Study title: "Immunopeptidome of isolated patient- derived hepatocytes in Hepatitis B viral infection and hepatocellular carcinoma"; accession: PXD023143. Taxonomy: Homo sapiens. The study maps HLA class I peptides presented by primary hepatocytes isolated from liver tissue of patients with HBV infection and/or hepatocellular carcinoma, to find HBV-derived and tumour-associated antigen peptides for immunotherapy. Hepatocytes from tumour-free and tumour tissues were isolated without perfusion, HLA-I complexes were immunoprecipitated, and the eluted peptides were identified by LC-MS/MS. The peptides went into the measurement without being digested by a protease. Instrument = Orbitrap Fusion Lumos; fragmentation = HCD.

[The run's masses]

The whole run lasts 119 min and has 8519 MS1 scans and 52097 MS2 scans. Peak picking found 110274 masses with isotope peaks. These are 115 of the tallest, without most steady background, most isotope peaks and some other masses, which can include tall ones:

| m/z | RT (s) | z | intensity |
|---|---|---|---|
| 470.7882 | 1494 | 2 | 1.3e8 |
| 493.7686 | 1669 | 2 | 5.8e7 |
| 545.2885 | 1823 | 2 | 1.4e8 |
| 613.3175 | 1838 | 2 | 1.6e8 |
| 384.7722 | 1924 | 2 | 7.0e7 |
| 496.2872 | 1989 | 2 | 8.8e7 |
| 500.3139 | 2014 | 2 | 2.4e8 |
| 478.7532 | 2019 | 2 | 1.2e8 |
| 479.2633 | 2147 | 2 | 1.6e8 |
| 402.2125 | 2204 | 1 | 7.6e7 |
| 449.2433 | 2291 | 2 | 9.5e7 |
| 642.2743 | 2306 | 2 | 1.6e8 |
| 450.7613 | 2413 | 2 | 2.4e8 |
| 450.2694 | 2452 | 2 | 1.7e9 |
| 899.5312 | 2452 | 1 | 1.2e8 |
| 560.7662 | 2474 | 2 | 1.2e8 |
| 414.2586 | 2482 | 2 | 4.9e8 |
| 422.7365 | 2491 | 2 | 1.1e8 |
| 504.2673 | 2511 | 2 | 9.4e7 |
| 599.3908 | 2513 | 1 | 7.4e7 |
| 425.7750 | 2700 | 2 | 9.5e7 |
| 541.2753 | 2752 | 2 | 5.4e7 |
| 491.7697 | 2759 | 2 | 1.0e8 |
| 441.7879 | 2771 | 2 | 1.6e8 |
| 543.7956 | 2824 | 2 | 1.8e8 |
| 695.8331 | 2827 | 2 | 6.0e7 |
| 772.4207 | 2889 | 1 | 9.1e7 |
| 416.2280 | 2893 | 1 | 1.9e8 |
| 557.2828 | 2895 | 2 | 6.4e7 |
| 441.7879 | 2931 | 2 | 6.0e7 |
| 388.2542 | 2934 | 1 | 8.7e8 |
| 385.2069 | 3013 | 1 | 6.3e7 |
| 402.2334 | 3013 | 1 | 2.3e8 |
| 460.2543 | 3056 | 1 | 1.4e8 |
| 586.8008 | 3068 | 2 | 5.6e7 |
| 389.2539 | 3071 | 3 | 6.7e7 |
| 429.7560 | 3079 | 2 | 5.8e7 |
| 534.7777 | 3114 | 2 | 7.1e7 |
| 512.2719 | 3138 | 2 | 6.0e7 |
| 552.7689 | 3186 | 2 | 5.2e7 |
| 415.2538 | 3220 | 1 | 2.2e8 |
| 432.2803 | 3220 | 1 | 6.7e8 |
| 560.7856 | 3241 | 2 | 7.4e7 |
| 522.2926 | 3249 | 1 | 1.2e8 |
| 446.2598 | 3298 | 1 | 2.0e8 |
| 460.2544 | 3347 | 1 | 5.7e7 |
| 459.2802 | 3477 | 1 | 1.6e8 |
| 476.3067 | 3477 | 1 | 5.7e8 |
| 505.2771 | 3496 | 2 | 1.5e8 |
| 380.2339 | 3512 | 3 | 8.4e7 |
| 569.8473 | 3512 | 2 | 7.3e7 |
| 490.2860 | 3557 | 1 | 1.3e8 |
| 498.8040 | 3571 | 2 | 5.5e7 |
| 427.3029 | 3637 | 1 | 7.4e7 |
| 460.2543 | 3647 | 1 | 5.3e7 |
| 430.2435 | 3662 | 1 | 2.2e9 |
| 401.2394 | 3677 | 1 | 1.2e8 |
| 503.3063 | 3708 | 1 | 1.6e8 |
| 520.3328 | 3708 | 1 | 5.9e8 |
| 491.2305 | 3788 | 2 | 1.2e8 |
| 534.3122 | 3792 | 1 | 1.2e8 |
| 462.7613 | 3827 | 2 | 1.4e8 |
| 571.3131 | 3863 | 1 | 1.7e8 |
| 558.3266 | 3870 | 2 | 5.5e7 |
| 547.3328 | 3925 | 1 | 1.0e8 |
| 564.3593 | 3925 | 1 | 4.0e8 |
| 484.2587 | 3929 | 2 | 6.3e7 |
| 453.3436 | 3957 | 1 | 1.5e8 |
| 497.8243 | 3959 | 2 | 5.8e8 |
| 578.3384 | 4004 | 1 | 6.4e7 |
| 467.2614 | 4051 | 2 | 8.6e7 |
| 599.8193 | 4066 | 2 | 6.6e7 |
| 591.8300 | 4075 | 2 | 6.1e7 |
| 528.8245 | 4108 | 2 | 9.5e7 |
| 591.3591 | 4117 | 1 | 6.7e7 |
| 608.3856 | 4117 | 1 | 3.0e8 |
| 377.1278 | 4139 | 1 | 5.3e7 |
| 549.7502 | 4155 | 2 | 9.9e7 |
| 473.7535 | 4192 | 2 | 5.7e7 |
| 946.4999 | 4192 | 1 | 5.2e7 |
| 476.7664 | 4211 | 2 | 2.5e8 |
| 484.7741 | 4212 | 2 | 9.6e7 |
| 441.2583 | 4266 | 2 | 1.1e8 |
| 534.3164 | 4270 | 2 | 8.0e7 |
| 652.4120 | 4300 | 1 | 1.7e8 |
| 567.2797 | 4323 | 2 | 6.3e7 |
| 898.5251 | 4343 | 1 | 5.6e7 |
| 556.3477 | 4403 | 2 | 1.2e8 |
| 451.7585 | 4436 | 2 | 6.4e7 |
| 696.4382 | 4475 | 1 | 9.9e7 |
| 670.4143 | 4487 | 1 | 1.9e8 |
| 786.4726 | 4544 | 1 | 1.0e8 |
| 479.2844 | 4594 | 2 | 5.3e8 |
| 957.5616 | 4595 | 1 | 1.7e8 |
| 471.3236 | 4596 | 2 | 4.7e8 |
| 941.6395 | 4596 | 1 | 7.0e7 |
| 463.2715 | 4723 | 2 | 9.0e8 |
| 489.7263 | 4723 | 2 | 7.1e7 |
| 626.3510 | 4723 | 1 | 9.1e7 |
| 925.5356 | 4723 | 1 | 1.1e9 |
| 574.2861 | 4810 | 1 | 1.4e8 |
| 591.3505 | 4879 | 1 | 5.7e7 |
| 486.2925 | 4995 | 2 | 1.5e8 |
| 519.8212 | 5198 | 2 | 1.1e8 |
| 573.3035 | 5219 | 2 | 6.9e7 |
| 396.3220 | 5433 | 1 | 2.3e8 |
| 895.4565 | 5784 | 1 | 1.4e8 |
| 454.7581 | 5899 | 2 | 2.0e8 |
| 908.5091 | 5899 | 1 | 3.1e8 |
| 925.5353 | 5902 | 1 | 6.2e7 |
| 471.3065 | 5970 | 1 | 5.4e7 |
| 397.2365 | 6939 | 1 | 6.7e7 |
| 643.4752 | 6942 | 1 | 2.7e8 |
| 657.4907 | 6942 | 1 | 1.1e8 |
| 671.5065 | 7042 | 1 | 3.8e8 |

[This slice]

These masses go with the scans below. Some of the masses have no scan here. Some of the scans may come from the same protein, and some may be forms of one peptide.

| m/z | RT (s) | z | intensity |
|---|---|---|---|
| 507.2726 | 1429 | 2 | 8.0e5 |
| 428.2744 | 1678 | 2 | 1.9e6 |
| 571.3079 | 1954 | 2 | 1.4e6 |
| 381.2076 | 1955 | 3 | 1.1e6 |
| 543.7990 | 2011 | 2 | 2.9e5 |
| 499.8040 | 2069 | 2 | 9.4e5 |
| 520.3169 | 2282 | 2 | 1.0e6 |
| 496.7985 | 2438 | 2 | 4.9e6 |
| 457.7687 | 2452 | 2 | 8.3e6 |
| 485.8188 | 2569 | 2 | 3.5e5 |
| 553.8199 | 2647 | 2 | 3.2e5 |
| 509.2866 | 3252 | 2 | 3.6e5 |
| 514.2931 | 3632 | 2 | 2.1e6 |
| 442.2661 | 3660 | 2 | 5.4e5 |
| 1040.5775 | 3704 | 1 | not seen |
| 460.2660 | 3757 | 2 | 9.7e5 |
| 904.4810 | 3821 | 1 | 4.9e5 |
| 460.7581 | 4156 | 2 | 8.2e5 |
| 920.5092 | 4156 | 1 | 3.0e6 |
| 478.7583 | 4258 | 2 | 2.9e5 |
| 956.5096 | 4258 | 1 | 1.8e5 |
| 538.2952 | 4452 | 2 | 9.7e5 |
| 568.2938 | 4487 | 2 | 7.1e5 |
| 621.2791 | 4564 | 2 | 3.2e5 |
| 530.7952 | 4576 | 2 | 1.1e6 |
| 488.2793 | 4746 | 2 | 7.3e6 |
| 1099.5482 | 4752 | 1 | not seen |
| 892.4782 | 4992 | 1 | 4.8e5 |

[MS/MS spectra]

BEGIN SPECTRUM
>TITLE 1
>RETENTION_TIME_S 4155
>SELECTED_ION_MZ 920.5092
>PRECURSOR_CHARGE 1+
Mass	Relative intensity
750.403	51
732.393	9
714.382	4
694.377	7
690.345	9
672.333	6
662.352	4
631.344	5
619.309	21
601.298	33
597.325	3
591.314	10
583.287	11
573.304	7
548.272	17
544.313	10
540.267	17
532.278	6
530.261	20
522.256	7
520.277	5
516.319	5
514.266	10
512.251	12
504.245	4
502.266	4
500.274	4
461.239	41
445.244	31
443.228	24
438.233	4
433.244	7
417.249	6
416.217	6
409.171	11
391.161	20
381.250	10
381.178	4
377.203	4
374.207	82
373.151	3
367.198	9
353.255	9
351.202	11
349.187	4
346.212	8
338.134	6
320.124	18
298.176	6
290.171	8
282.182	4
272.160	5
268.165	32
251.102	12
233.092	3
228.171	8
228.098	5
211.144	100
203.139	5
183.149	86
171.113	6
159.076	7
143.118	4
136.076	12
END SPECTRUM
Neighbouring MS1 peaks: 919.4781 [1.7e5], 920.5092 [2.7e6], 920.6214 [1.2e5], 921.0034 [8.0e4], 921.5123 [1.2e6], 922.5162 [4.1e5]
Proposed peptide: AVPIYSSAL
Match probability: 99%
What each peak is: 203.139: y(2)+, 290.171: y(3)+, 377.203: y(4)+, 540.267: y(5)+, 750.403: y(7)+, 171.113: b(2)+, 268.165: b(3)+, 381.250: b(4)+, 544.313: b(5)+, 631.344: b(6)+, 272.160: y(3)-H2O+, 522.256: y(5)-H2O+, 732.393: y(7)-H2O+, 143.118: a(2)+, 353.255: a(4)+, 516.319: a(5)+, 136.076: Y immonium

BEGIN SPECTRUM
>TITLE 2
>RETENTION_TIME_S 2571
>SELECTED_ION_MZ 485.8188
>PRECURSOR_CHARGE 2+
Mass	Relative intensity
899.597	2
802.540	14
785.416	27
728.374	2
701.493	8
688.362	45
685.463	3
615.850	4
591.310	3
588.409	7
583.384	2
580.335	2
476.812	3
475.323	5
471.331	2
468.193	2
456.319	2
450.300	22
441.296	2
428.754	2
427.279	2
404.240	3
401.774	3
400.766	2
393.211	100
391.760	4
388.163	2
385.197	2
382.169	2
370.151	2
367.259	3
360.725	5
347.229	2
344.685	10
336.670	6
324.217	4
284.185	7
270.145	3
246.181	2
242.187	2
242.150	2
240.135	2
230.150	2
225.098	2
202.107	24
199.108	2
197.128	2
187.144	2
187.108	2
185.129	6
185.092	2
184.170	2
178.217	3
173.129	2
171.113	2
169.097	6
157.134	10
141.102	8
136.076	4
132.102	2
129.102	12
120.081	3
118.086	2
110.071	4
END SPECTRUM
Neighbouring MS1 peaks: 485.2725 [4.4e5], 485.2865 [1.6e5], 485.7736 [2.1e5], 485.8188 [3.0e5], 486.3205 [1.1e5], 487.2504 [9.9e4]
Proposed peptide: APTLLKTKV
Match probability: 99%
What each peak is: 118.086: y(1)+, 246.181: y(2)+, 347.229: y(3)+, 475.323: y(4)+, 588.409: y(5)+, 701.493: y(6)+, 802.540: y(7)+, 401.774: y(7)++, 899.597: y(8)+, 450.300: y(8)++, 169.097: b(2)+, 270.145: b(3)+, 427.279: b(8)++, 441.296: y(8)-H2O++, 141.102: a(2)+, 242.150: a(3)+, 476.812: parent-H2O++, 456.319: TLLK internal, 471.331: LKTK internal

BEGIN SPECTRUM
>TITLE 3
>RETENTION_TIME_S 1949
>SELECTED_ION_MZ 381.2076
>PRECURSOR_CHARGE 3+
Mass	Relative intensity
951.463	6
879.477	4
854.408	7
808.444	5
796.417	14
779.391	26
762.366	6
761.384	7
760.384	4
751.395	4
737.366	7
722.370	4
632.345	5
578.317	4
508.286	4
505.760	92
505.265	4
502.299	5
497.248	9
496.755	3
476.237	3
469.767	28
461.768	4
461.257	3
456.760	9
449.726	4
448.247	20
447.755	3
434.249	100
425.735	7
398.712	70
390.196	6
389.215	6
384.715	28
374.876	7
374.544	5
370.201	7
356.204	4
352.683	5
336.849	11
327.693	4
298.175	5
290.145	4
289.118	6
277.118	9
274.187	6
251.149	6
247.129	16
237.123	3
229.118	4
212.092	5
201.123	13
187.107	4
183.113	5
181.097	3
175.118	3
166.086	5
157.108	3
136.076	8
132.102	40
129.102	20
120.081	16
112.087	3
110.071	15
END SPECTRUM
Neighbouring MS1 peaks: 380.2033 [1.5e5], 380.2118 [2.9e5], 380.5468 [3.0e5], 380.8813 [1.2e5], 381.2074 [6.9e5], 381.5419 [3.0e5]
Proposed peptide: RPRANSGGVDL
Match probability: 99%
What each peak is: 132.102: y(1)+, 247.129: y(2)+, 298.175: b(5)++, 370.201: b(7)++, 796.417: b(8)+, 398.712: b(8)++, 448.247: b(9)++, 505.760: b(10)++, 229.118: y(2)-H2O+, 578.317: b(5)-NH3+, 722.370: b(7)-NH3+, 779.391: b(8)-NH3+, 390.196: b(8)-NH3++, 496.755: b(10)-H2O++, 497.248: b(10)-NH3++, 112.087: R-NH3 immonium
Likely also present: KLHEEIDRV (3+), giving 274.187: y(2)+, 389.215: y(3)+, 502.299: y(4)+, 508.286: b(4)+, 760.384: y(6)+

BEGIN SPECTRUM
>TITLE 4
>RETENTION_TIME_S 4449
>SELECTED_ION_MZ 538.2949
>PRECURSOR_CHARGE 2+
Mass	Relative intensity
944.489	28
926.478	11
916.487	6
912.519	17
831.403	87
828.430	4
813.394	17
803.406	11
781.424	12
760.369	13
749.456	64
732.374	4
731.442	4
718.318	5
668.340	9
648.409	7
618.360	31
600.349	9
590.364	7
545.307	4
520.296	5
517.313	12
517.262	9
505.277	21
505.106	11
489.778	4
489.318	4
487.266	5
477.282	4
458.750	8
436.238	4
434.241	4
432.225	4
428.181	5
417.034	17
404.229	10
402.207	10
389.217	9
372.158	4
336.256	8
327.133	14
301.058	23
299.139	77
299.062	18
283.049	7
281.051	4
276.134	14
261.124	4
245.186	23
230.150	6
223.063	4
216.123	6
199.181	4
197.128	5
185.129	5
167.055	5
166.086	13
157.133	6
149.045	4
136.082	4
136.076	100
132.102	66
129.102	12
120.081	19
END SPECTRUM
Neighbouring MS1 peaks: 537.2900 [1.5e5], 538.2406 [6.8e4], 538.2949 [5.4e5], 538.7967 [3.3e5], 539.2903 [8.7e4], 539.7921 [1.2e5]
Proposed peptide: YYTKGFALL
Match probability: 99%
What each peak is: 132.102: y(1)+, 245.186: y(2)+, 648.409: y(6)+, 749.456: y(7)+, 912.519: y(8)+, 327.133: b(2)+, 428.181: b(3)+, 760.369: b(6)+, 831.403: b(7)+, 944.489: b(8)+, 731.442: y(7)-H2O+, 813.394: b(7)-H2O+, 926.478: b(8)-H2O+, 299.139: a(2)+, 732.374: a(6)+, 803.406: a(7)+, 916.487: a(8)+, 157.133: AL-CO internal, 185.129: AL internal, 230.150: TK internal, 276.134: GFA internal, 389.217: GFAL internal, 404.229: KGFA internal, 434.241: TKGF internal, 120.081: F immonium, 136.076: Y immonium

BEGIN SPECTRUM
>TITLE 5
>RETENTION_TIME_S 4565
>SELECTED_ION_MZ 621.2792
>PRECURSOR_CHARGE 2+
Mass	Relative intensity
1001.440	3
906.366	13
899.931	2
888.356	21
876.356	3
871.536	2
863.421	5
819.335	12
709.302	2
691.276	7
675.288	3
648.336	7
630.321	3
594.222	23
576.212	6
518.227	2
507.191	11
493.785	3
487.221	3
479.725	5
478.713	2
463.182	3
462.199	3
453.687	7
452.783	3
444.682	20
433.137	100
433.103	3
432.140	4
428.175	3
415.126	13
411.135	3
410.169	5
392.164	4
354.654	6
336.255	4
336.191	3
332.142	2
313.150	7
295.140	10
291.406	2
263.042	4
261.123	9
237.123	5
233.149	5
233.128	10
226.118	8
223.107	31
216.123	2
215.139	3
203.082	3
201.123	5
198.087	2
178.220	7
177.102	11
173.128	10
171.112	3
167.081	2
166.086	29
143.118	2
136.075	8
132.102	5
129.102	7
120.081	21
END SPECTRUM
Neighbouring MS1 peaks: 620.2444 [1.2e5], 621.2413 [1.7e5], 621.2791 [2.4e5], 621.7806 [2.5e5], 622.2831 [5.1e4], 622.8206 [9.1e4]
Proposed peptide: PYMDSPQSIGF
Match probability: 99%
What each peak is: 166.086: y(1)+, 223.107: y(2)+, 336.191: y(3)+, 648.336: y(6)+, 261.123: b(2)+, 392.164: b(3)+, 507.191: b(4)+, 594.222: b(5)+, 691.276: b(6)+, 819.335: b(7)+, 906.366: b(8)+, 630.321: y(6)-H2O+, 576.212: b(5)-H2O+, 888.356: b(8)-H2O+, 1001.440: b(9)-H2O+, 233.128: a(2)+, 143.118: IG-CO internal, 171.112: IG internal, 173.128: SI-CO internal, 201.123: SI internal, 226.118: PQ internal, 295.140: SPQ-H2O internal, 313.150: SPQ internal, 428.175: DSPQ internal, 120.081: F immonium, 136.075: Y immonium

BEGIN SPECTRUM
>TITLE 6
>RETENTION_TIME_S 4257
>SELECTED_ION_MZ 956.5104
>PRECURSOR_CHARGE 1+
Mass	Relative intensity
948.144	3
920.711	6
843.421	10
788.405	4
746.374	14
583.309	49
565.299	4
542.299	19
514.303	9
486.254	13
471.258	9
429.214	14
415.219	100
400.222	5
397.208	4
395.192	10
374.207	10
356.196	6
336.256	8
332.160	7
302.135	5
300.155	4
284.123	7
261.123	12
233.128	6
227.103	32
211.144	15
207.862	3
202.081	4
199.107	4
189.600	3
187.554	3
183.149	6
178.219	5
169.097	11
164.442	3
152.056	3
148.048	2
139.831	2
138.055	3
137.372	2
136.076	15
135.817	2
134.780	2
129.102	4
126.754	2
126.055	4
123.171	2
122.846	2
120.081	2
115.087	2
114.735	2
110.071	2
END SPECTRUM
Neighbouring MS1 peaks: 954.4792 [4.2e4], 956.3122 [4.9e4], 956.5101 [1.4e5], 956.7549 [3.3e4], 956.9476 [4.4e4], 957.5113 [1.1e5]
Proposed peptide: LPYPAPEGI
Match probability: 99%
What each peak is: 415.219: y(4)+, 486.254: y(5)+, 583.309: y(6)+, 746.374: y(7)+, 843.421: y(8)+, 211.144: b(2)+, 374.207: b(3)+, 471.258: b(4)+, 542.299: b(5)+, 300.155: y(3)-H2O+, 397.208: y(4)-H2O+, 565.299: y(6)-H2O+, 183.149: a(2)+, 514.303: a(5)+, 169.097: PA internal, 199.107: PE-CO internal, 227.103: PE internal, 233.128: PY-CO internal, 261.123: PY internal, 284.123: PEG internal, 332.160: YPA internal, 395.192: PAPE internal, 429.214: PYPA internal, 136.076: Y immonium

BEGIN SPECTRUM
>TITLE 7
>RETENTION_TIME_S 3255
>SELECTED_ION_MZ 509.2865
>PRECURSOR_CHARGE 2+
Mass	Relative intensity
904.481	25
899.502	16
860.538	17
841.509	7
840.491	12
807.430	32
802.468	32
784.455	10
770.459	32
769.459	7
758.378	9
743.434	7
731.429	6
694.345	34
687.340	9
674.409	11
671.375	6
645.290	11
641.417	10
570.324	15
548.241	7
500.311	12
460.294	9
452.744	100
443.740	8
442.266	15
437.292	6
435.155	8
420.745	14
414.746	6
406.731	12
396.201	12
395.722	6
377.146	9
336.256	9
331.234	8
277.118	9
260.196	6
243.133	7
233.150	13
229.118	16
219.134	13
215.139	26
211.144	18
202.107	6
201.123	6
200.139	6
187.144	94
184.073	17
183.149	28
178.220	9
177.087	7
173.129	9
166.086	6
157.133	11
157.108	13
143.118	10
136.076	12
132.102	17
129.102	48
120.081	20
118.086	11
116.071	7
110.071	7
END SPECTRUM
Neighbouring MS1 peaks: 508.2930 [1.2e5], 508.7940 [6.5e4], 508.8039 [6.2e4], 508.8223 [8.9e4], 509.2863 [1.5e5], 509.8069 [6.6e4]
Proposed peptide: LPLSM[+15.9949]EAKI
Match probability: 99%
What each peak is: 132.102: y(1)+, 260.196: y(2)+, 331.234: y(3)+, 694.345: y(6)+, 807.430: y(7)+, 904.481: y(8)+, 452.744: y(8)++, 211.144: b(2)+, 687.340: b(6)+, 758.378: b(7)+, 443.740: b(8)++, 442.266: y(4)-H2O+, 743.434: y(7)-CH4SO+, 420.745: y(8)-CH4SO++, 183.149: a(2)+, 435.155: SM[+15.9949]EA internal, 645.290: PLSM[+15.9949]EA internal

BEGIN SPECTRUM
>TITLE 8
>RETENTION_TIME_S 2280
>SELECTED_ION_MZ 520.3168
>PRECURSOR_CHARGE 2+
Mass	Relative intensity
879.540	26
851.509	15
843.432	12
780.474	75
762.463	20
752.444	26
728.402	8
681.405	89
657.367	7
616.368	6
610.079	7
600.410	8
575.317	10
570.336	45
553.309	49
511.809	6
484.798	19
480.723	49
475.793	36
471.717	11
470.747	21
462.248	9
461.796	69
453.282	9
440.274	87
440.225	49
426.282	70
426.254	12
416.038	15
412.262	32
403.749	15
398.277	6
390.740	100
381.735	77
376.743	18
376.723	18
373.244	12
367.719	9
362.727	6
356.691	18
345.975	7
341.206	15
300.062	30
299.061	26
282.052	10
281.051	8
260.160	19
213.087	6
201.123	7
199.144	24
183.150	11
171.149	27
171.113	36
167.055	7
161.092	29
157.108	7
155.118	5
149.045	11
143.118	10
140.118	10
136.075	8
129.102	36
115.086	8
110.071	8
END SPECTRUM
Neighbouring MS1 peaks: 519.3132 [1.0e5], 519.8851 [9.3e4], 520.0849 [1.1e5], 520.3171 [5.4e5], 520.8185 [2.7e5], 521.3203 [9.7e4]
Proposed peptide: RPADIKVVAA
Match probability: 99%
What each peak is: 161.092: y(2)+, 260.160: y(3)+, 600.410: y(6)+, 440.225: b(4)+, 553.309: b(5)+, 681.405: b(6)+, 341.206: b(6)++, 780.474: b(7)+, 390.740: b(7)++, 879.540: b(8)+, 440.274: b(8)++, 475.793: b(9)++, 762.463: b(7)-H2O+, 381.735: b(7)-H2O++, 143.118: VA-CO internal, 171.113: VA internal, 171.149: VV-CO internal, 199.144: VV internal, 398.277: KVVA internal

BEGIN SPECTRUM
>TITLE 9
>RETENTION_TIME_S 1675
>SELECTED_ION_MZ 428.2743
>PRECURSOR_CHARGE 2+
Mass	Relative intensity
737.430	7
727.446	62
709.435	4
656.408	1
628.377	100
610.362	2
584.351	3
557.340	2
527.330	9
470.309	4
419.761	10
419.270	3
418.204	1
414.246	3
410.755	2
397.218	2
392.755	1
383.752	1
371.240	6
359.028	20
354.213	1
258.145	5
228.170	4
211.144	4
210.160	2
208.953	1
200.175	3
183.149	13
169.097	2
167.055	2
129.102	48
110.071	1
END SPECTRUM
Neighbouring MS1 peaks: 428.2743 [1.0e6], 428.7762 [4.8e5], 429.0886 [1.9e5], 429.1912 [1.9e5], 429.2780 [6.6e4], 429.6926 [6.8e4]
Proposed peptide: KVTIRPAA
Match probability: 99%
What each peak is: 258.145: y(3)+, 414.246: y(4)+, 527.330: y(5)+, 628.377: y(6)+, 727.446: y(7)+, 228.170: b(2)+, 383.752: b(7)++, 397.218: y(4)-NH3+, 610.362: y(6)-H2O+, 709.435: y(7)-H2O+, 210.160: b(2)-H2O+, 211.144: b(2)-NH3+, 200.175: a(2)+, 419.270: parent-H2O++, 419.761: parent-NH3++, 169.097: PA internal, 371.240: TIR internal, 470.309: VTIR internal

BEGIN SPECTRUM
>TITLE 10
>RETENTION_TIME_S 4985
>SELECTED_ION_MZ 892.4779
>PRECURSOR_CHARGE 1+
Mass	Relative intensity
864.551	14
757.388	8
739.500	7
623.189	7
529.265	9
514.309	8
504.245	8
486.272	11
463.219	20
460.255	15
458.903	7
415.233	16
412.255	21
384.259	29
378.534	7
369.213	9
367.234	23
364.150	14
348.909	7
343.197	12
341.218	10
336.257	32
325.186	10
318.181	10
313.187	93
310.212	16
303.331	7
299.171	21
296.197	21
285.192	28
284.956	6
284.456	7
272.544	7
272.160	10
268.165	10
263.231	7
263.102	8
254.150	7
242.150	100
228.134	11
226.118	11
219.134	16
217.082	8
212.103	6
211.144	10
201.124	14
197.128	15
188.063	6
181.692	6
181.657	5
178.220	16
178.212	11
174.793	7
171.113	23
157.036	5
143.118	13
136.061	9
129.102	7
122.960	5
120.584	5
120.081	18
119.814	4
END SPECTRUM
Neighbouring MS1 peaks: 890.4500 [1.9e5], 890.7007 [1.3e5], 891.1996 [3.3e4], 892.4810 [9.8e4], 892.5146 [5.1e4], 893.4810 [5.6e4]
Proposed peptide: GLAAVFDTV
Match probability: 98%
What each peak is: 219.134: y(2)+, 171.113: b(2)+, 242.150: b(3)+, 313.187: b(4)+, 412.255: b(5)+, 201.124: y(2)-H2O+, 463.219: y(4)-H2O+, 757.388: b(8)-H2O+, 143.118: a(2)+, 285.192: a(4)+, 384.259: a(5)+, 318.181: AVF internal, 364.150: FDT internal, 120.081: F immonium

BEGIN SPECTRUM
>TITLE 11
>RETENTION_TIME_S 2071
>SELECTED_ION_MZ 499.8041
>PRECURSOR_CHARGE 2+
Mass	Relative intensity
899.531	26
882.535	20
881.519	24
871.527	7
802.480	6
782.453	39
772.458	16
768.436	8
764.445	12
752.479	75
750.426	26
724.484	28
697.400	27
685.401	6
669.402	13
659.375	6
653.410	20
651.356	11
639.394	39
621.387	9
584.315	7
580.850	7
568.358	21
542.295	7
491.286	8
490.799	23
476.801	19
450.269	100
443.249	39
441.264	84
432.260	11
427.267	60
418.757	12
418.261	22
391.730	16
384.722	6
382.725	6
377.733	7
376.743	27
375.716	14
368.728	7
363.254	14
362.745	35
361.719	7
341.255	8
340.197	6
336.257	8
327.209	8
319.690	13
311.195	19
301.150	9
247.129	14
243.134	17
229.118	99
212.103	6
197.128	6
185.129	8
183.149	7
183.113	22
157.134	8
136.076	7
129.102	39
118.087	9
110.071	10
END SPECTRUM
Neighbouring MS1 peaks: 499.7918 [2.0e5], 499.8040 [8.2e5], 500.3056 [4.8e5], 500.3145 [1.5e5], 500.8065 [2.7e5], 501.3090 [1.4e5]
Proposed peptide: VPRSKALEV
Match probability: 99%
What each peak is: 118.087: y(1)+, 247.129: y(2)+, 802.480: y(7)+, 899.531: y(8)+, 450.269: y(8)++, 197.128: b(2)+, 568.358: b(5)+, 639.394: b(6)+, 752.479: b(7)+, 376.743: b(7)++, 881.519: b(8)+, 441.264: b(8)++, 229.118: y(2)-H2O+, 621.387: b(6)-H2O+, 311.195: b(6)-H2O++, 432.260: b(8)-H2O++, 724.484: a(7)+, 490.799: parent-H2O++, 491.286: parent-NH3++, 157.134: AL-CO internal, 185.129: AL internal, 243.134: LE internal, 653.410: PRSKAL internal
Likely also present: KVIKNVAEV (2+), giving 341.255: b(3)+, 659.375: y(6)+, 772.458: y(7)+, 871.527: y(8)+, 882.535: b(8)+

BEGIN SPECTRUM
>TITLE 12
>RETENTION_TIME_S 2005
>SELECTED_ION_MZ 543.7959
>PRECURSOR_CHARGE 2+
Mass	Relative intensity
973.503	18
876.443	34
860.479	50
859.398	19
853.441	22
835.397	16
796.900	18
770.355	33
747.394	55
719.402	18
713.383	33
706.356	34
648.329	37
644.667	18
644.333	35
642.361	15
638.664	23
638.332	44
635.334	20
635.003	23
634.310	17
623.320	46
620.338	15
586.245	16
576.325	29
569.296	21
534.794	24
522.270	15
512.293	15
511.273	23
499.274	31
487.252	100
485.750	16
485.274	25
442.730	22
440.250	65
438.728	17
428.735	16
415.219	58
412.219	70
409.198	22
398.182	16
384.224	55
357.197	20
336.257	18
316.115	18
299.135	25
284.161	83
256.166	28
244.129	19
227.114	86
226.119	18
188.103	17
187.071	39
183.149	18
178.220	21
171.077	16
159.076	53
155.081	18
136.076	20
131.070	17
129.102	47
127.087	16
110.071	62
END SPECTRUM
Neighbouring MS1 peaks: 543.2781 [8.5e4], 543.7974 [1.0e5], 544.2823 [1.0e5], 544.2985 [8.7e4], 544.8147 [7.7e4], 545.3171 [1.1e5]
Proposed peptide: LPYHHVIHA
Match probability: 99%
What each peak is: 227.114: y(2)+, 576.325: y(5)+, 713.383: y(6)+, 357.197: y(6)++, 876.443: y(7)+, 438.728: y(7)++, 973.503: y(8)+, 487.252: y(8)++, 511.273: b(4)+, 648.329: b(5)+, 747.394: b(6)+, 860.479: b(7)+, 499.274: b(8)++, 183.149: a(2)+, 719.402: a(6)+, 534.794: parent-H2O++, 398.182: PYH internal, 634.310: PYHHV internal, 110.071: H immonium, 136.076: Y immonium

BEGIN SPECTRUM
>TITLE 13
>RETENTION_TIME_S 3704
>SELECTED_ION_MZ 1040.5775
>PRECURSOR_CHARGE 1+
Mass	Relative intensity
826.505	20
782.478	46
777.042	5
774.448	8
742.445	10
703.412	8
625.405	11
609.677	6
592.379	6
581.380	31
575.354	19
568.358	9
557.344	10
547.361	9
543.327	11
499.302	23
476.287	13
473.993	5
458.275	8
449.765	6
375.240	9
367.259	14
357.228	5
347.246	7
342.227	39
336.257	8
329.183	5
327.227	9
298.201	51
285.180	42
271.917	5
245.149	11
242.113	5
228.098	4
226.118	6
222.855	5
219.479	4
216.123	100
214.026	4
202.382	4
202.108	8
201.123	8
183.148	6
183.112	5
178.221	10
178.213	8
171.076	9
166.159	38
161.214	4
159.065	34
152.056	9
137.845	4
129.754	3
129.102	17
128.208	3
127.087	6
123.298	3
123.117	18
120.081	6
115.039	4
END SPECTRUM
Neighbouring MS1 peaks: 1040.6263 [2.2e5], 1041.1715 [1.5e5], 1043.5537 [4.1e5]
Proposed peptide: KFVTVQATF
Match probability: 90%
What each peak is: 375.240: b(3)+, 476.287: b(4)+, 575.354: b(5)+, 703.412: b(6)+, 774.448: b(7)+, 458.275: b(4)-H2O+, 557.344: b(5)-H2O+, 347.246: a(3)+, 547.361: a(5)+, 120.081: F immonium

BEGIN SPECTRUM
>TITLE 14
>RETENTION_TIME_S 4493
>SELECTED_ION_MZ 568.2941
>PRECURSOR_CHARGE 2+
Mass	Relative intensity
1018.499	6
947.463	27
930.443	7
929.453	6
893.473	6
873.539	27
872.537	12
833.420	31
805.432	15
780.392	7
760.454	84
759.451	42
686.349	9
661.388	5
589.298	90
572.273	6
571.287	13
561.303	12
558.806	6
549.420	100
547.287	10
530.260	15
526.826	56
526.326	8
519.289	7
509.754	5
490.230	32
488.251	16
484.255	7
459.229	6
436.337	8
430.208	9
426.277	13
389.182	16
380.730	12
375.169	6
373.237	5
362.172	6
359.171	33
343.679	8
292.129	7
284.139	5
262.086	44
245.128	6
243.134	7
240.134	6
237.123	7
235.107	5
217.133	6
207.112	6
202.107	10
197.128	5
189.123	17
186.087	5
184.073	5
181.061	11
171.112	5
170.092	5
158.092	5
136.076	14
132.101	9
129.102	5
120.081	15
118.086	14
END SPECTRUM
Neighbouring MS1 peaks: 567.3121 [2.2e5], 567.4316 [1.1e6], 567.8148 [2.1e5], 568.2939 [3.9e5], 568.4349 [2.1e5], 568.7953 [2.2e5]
Proposed peptide: TPYQVPFNAV
Match probability: 98%
What each peak is: 118.086: y(1)+, 189.123: y(2)+, 547.287: y(5)+, 362.172: b(3)+, 490.230: b(4)+, 589.298: b(5)+, 686.349: b(6)+, 833.420: b(7)+, 947.463: b(8)+, 1018.499: b(9)+, 530.260: y(5)-NH3+, 571.287: b(5)-H2O+, 572.273: b(5)-NH3+, 929.453: b(8)-H2O+, 930.443: b(8)-NH3+, 171.112: a(2)+, 561.303: a(5)+, 359.171: PFN internal, 389.182: PYQ internal, 430.208: PFNA internal, 488.251: PYQV internal, 120.081: F immonium, 136.076: Y immonium

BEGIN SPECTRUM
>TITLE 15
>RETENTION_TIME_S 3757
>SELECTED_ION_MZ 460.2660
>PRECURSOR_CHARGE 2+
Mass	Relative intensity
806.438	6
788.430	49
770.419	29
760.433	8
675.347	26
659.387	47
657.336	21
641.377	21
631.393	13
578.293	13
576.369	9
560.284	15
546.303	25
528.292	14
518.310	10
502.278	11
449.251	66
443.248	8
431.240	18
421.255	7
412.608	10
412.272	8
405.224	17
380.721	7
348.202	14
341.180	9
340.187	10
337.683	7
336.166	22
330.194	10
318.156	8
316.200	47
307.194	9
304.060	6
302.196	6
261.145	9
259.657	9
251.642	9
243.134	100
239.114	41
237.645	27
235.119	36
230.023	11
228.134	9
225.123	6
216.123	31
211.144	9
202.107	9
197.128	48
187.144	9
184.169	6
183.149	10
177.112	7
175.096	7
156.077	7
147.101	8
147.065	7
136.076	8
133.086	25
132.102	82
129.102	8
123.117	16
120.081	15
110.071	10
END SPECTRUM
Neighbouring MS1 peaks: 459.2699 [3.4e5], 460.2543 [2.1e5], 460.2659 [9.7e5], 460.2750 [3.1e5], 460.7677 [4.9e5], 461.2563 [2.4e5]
Proposed peptide: IPHTPIEI
Match probability: 99%
What each peak is: 132.102: y(1)+, 261.145: y(2)+, 806.438: y(7)+, 211.144: b(2)+, 348.202: b(3)+, 449.251: b(4)+, 546.303: b(5)+, 659.387: b(6)+, 330.194: b(6)++, 788.430: b(7)+, 243.134: y(2)-H2O+, 431.240: b(4)-H2O+, 216.123: b(4)-H2O++, 528.292: b(5)-H2O+, 641.377: b(6)-H2O+, 770.419: b(7)-H2O+, 183.149: a(2)+, 421.255: a(4)+, 518.310: a(5)+, 631.393: a(6)+, 760.433: a(7)+, 235.119: PH internal, 239.114: HT internal, 318.156: PHT-H2O internal, 336.166: PHT internal, 340.187: PIE internal, 675.347: PHTPIE internal, 110.071: H immonium

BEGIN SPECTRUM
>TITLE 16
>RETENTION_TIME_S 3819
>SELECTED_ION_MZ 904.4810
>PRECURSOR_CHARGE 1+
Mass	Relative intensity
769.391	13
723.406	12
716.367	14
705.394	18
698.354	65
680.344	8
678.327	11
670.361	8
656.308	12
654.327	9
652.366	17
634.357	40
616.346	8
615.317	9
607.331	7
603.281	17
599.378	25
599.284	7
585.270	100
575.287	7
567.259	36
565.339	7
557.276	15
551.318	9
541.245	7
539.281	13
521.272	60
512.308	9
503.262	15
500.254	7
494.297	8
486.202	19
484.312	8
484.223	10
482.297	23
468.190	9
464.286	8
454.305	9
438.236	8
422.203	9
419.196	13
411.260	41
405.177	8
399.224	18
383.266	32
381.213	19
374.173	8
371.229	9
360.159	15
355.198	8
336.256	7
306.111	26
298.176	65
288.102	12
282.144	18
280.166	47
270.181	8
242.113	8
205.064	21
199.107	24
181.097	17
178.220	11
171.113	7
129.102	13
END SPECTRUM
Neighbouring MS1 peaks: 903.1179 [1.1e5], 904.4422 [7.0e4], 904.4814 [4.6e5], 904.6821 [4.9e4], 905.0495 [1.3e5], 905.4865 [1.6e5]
Proposed peptide: GM[+15.9949]TPTVIAV
Match probability: 99%
What each peak is: 599.378: y(6)+, 205.064: b(2)+, 306.111: b(3)+, 603.281: b(6)+, 716.367: b(7)+, 171.113: y(2)-H2O+, 383.266: y(4)-H2O+, 484.312: y(5)-H2O+, 242.113: b(3)-CH4SO+, 486.202: b(5)-H2O+, 539.281: b(6)-CH4SO+, 585.270: b(6)-H2O+, 652.366: b(7)-CH4SO+, 698.354: b(7)-H2O+, 723.406: b(8)-CH4SO+, 769.391: b(8)-H2O+, 575.287: a(6)+, 280.166: PTV-H2O internal, 298.176: PTV internal, 399.224: TPTV internal, 411.260: PTVI internal, 482.297: PTVIA internal

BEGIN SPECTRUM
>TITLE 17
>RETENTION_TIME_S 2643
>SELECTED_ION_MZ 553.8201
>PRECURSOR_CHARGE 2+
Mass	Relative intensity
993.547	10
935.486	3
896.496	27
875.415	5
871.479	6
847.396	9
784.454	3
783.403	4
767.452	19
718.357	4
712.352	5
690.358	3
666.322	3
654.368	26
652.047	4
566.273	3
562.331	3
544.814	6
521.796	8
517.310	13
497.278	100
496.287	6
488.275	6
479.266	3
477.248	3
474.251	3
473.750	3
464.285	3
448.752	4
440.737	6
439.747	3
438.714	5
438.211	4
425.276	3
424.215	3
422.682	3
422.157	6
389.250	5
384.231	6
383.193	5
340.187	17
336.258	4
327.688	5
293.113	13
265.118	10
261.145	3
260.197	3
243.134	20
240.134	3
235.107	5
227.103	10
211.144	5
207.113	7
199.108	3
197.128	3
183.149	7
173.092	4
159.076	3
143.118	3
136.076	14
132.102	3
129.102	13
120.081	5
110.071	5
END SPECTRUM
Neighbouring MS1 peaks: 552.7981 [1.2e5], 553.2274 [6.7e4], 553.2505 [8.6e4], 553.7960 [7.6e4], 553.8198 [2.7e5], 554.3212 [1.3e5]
Proposed peptide: LPELHQRTI
Match probability: 99%
What each peak is: 132.102: y(1)+, 389.250: y(3)+, 517.310: y(4)+, 654.368: y(5)+, 327.688: y(5)++, 767.452: y(6)+, 384.231: y(6)++, 896.496: y(7)+, 448.752: y(7)++, 993.547: y(8)+, 497.278: y(8)++, 211.144: b(2)+, 340.187: b(3)+, 488.275: b(8)++, 439.747: y(7)-H2O++, 479.266: b(8)-H2O++, 183.149: a(2)+, 544.814: parent-H2O++, 199.108: PE-CO internal, 227.103: PE internal, 243.134: EL internal, 477.248: PELH internal, 110.071: H immonium

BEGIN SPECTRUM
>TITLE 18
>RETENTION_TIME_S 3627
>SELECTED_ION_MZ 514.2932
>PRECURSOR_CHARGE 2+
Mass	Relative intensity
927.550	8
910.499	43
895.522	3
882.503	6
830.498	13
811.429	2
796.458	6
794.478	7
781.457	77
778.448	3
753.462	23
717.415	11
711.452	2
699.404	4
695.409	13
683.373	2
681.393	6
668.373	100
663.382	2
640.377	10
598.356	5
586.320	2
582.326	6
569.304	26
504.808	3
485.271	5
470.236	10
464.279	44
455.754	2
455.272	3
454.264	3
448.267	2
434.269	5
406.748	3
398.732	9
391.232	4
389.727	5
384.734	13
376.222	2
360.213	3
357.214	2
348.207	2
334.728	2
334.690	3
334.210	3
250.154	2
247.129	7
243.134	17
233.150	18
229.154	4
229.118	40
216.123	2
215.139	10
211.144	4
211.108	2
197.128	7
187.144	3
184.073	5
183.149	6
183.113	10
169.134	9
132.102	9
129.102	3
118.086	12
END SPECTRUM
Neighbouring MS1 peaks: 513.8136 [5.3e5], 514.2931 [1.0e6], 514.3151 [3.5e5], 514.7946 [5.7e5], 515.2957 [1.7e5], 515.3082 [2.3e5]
Proposed peptide: RPTDVVLEV
Match probability: 99%
What each peak is: 118.086: y(1)+, 247.129: y(2)+, 360.213: y(3)+, 470.236: b(4)+, 569.304: b(5)+, 668.373: b(6)+, 334.690: b(6)++, 781.457: b(7)+, 391.232: b(7)++, 910.499: b(8)+, 455.754: b(8)++, 229.118: y(2)-H2O+, 640.377: a(6)+, 753.462: a(7)+, 882.503: a(8)+, 215.139: LE-CO internal, 243.134: LE internal
Likely also present: VPLDKQITI (2+), giving 132.102: y(1)+, 197.128: b(2)+, 233.150: y(2)+, 681.393: b(6)+, 717.415: y(6)+, 794.478: b(7)+, 830.498: y(7)+, 895.522: b(8)+, 927.550: y(8)+

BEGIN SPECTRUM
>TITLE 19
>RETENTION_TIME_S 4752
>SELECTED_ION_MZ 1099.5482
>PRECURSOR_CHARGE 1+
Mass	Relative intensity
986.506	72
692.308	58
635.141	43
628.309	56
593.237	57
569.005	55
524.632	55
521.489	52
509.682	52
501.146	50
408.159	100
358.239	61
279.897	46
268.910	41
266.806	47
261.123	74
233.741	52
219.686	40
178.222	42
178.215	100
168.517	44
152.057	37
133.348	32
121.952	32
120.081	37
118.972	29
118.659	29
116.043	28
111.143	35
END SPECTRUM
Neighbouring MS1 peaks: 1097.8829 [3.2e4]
Proposed peptide: PYM[+15.9949]ANVYLI
Match probability: 95%
What each peak is: 261.123: b(2)+, 408.159: b(3)+, 593.237: b(5)+, 692.308: b(6)+, 628.309: b(6)-CH4SO+

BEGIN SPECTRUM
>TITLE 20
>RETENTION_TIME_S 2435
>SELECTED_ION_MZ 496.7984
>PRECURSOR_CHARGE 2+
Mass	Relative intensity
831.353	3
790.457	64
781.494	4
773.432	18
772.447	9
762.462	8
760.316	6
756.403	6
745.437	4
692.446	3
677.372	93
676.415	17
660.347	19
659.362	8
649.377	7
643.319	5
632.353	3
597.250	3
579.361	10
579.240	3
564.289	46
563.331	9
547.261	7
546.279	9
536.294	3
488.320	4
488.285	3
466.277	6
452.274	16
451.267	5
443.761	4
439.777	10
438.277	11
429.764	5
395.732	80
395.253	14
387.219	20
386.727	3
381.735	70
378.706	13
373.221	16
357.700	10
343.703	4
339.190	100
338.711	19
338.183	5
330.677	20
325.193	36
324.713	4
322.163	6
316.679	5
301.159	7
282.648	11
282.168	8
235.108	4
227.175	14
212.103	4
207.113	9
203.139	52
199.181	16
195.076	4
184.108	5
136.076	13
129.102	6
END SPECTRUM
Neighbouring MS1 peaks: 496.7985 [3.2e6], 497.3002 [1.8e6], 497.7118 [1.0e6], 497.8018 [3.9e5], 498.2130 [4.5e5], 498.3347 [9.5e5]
Proposed peptide: NPKSHLIIA
Match probability: 99%
What each peak is: 203.139: y(2)+, 781.494: y(7)+, 439.777: y(8)++, 212.103: b(2)+, 564.289: b(5)+, 282.648: b(5)++, 677.372: b(6)+, 339.190: b(6)++, 790.457: b(7)+, 395.732: b(7)++, 452.274: b(8)++, 195.076: b(2)-NH3+, 546.279: b(5)-H2O+, 547.261: b(5)-NH3+, 659.362: b(6)-H2O+, 660.347: b(6)-NH3+, 330.677: b(6)-NH3++, 772.447: b(7)-H2O+, 773.432: b(7)-NH3+, 386.727: b(7)-H2O++, 387.219: b(7)-NH3++, 443.761: b(8)-NH3++, 184.108: a(2)+, 536.294: a(5)+, 649.377: a(6)+, 762.462: a(7)+, 488.285: parent-NH3++, 199.181: LI-CO internal, 227.175: LI internal, 338.183: SHL internal, 451.267: SHLI internal, 466.277: KSHL internal, 563.331: PKSHL internal, 676.415: PKSHLI internal

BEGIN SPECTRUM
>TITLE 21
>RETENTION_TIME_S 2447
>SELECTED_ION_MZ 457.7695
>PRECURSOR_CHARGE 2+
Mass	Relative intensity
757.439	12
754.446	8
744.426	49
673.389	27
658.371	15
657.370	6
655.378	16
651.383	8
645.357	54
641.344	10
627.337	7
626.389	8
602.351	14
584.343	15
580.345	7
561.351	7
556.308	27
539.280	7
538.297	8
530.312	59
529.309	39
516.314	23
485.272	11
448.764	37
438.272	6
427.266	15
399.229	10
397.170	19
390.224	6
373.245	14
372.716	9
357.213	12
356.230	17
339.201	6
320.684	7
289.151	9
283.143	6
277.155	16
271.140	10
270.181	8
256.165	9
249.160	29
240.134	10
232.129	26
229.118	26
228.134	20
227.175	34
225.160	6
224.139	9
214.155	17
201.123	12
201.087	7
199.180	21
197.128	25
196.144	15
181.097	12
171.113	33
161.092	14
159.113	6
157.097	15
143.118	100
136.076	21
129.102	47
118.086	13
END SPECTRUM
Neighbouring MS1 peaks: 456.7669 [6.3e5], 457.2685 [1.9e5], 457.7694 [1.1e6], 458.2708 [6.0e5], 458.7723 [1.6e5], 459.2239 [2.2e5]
Proposed peptide: GLVEKVQAA
Match probability: 99%
What each peak is: 161.092: y(2)+, 289.151: y(3)+, 516.314: y(5)+, 645.357: y(6)+, 744.426: y(7)+, 372.716: y(7)++, 171.113: b(2)+, 270.181: b(3)+, 626.389: b(6)+, 754.446: b(7)+, 271.140: y(3)-H2O+, 143.118: a(2)+, 448.764: parent-H2O++, 339.201: VEK-H2O internal, 356.230: KVQ internal, 357.213: VEK internal, 427.266: KVQA internal, 485.272: EKVQ internal

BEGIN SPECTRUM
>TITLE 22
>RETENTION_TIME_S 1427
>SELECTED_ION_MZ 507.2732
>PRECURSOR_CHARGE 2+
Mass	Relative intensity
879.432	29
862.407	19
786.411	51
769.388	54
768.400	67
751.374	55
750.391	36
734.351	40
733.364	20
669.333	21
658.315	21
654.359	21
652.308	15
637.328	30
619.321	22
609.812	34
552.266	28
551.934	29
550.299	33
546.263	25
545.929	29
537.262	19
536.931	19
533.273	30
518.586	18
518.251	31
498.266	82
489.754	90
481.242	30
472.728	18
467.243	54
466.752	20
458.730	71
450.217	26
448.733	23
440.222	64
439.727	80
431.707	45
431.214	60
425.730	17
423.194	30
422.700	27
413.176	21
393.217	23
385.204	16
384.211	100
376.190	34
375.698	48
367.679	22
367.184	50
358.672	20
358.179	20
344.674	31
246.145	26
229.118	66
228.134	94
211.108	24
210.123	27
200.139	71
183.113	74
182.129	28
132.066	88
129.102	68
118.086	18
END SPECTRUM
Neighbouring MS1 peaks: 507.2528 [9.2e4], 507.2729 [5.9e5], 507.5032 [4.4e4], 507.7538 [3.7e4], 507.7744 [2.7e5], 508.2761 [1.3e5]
Proposed peptide: QVKPNSNQV
Match probability: 98%
What each peak is: 118.086: y(1)+, 246.145: y(2)+, 658.315: y(6)+, 786.411: y(7)+, 228.134: b(2)+, 654.359: b(6)+, 768.400: b(7)+, 448.733: b(8)++, 229.118: y(2)-NH3+, 769.388: y(7)-NH3+, 210.123: b(2)-H2O+, 211.108: b(2)-NH3+, 550.299: b(5)-NH3+, 637.328: b(6)-NH3+, 750.391: b(7)-H2O+, 751.374: b(7)-NH3+, 375.698: b(7)-H2O++, 376.190: b(7)-NH3++, 879.432: b(8)-NH3+, 439.727: b(8)-H2O++, 440.222: b(8)-NH3++, 200.139: a(2)+, 498.266: parent-H2O++, 413.176: PNSN internal

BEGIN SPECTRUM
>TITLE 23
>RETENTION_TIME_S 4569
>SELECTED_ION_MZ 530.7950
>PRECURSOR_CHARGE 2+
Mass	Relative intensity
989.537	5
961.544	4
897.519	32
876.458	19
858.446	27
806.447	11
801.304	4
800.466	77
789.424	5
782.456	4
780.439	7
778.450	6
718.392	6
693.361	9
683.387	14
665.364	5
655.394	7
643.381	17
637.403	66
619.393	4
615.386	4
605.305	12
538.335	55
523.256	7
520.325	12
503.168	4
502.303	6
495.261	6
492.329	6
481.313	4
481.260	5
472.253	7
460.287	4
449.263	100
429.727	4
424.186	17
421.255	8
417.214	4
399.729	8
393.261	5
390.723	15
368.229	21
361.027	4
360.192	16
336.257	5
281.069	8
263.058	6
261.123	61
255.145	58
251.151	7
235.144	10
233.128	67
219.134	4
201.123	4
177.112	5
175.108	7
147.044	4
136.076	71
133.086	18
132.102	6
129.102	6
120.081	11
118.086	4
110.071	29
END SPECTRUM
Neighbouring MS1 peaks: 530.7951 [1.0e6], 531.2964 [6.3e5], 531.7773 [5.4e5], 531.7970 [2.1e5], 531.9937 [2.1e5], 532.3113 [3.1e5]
Proposed peptide: YPYVGILHV
Match probability: 99%
What each peak is: 118.086: y(1)+, 255.145: y(2)+, 368.229: y(3)+, 481.313: y(4)+, 538.335: y(5)+, 637.403: y(6)+, 800.466: y(7)+, 897.519: y(8)+, 449.263: y(8)++, 261.123: b(2)+, 424.186: b(3)+, 523.256: b(4)+, 693.361: b(6)+, 806.447: b(7)+, 472.253: b(8)++, 233.128: a(2)+, 495.261: a(4)+, 665.364: a(6)+, 778.450: a(7)+, 251.151: LH internal, 360.192: PYV internal, 417.214: PYVG internal, 421.255: GILH internal, 643.381: PYVGIL internal, 110.071: H immonium, 136.076: Y immonium

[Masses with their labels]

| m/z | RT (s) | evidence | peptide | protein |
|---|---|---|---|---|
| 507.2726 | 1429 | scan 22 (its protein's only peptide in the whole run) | QVKPNSNQV | GCLM (rests on one peptide) |
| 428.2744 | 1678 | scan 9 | KVTIRPAA | PARP14 |
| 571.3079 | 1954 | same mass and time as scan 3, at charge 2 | RPRANSGGVDL | RREB1 |
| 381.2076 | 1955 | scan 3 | RPRANSGGVDL | RREB1 |
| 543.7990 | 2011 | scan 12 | LPYHHVIHA | PARP14 |
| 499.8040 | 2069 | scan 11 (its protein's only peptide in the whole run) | VPRSKALEV | AKR1C3 (rests on one peptide) |
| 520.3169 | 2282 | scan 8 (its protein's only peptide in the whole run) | RPADIKVVAA | PLB1 (rests on one peptide) |
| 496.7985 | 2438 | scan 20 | NPKSHLIIA | BTD |
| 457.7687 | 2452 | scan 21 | GLVEKVQAA | APOE |
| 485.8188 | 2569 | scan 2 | APTLLKTKV | RREB1 |
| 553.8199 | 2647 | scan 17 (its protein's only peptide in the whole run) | LPELHQRTI | MANEA (rests on one peptide) |
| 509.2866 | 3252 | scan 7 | LPLSM[+15.9949]EAKI | RREB1 |
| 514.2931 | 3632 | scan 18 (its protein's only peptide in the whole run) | RPTDVVLEV | DIMT1 (rests on one peptide) |
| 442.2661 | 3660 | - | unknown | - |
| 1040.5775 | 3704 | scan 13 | KFVTVQATF | C3 |
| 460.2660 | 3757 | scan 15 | IPHTPIEI | BCOR |
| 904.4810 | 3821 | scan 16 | GM[+15.9949]TPTVIAV | C3 |
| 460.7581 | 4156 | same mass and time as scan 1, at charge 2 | AVPIYSSAL | RREB1 |
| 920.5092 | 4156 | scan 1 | AVPIYSSAL | RREB1 |
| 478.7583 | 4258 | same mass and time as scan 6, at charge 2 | LPYPAPEGI | BCOR |
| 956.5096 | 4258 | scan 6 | LPYPAPEGI | BCOR |
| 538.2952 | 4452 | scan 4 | YYTKGFALL | PLOD2 |
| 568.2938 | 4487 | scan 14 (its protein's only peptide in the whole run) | TPYQVPFNAV | NOL9 (rests on one peptide) |
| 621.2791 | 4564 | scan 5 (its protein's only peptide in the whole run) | PYMDSPQSIGF | PCMT1 (rests on one peptide) |
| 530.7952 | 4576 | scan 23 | YPYVGILHV | LEMD2 |
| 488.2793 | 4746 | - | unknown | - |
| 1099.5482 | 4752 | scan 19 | PYM[+15.9949]ANVYLI | PLOD2 |
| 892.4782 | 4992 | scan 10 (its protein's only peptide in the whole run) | GLAAVFDTV | PIGQ (rests on one peptide) |

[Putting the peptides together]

- Scans 1, 2, 3 and 7: 4 peptides of Ras-responsive element-binding protein 1 (RREB1, Q92766). These scans cover residues 606-614, 1015-1023, 1078-1086 and 1162-1172 of its 1687 residues.
- Scans 4 and 19: 2 peptides of Procollagen-lysine,2-oxoglutarate 5-dioxygenase 2 (PLOD2, O00469). These scans cover residues 459-467 and 641-649 of its 737 residues.
- Scans 6 and 15: 2 peptides of BCL-6 corepressor (BCOR, Q6W2J9). These scans cover residues 658-666 and 730-737 of its 1755 residues.
- Scans 9 and 12: 2 peptides of Protein mono-ADP-ribosyltransferase PARP14 (PARP14, Q460N5). These scans cover residues 363-370 and 872-880 of its 1801 residues.
- Scans 13 and 16: 2 peptides of Complement C3 (C3, P01024). These scans cover residues 104-112 and 1017-1025 of its 1663 residues.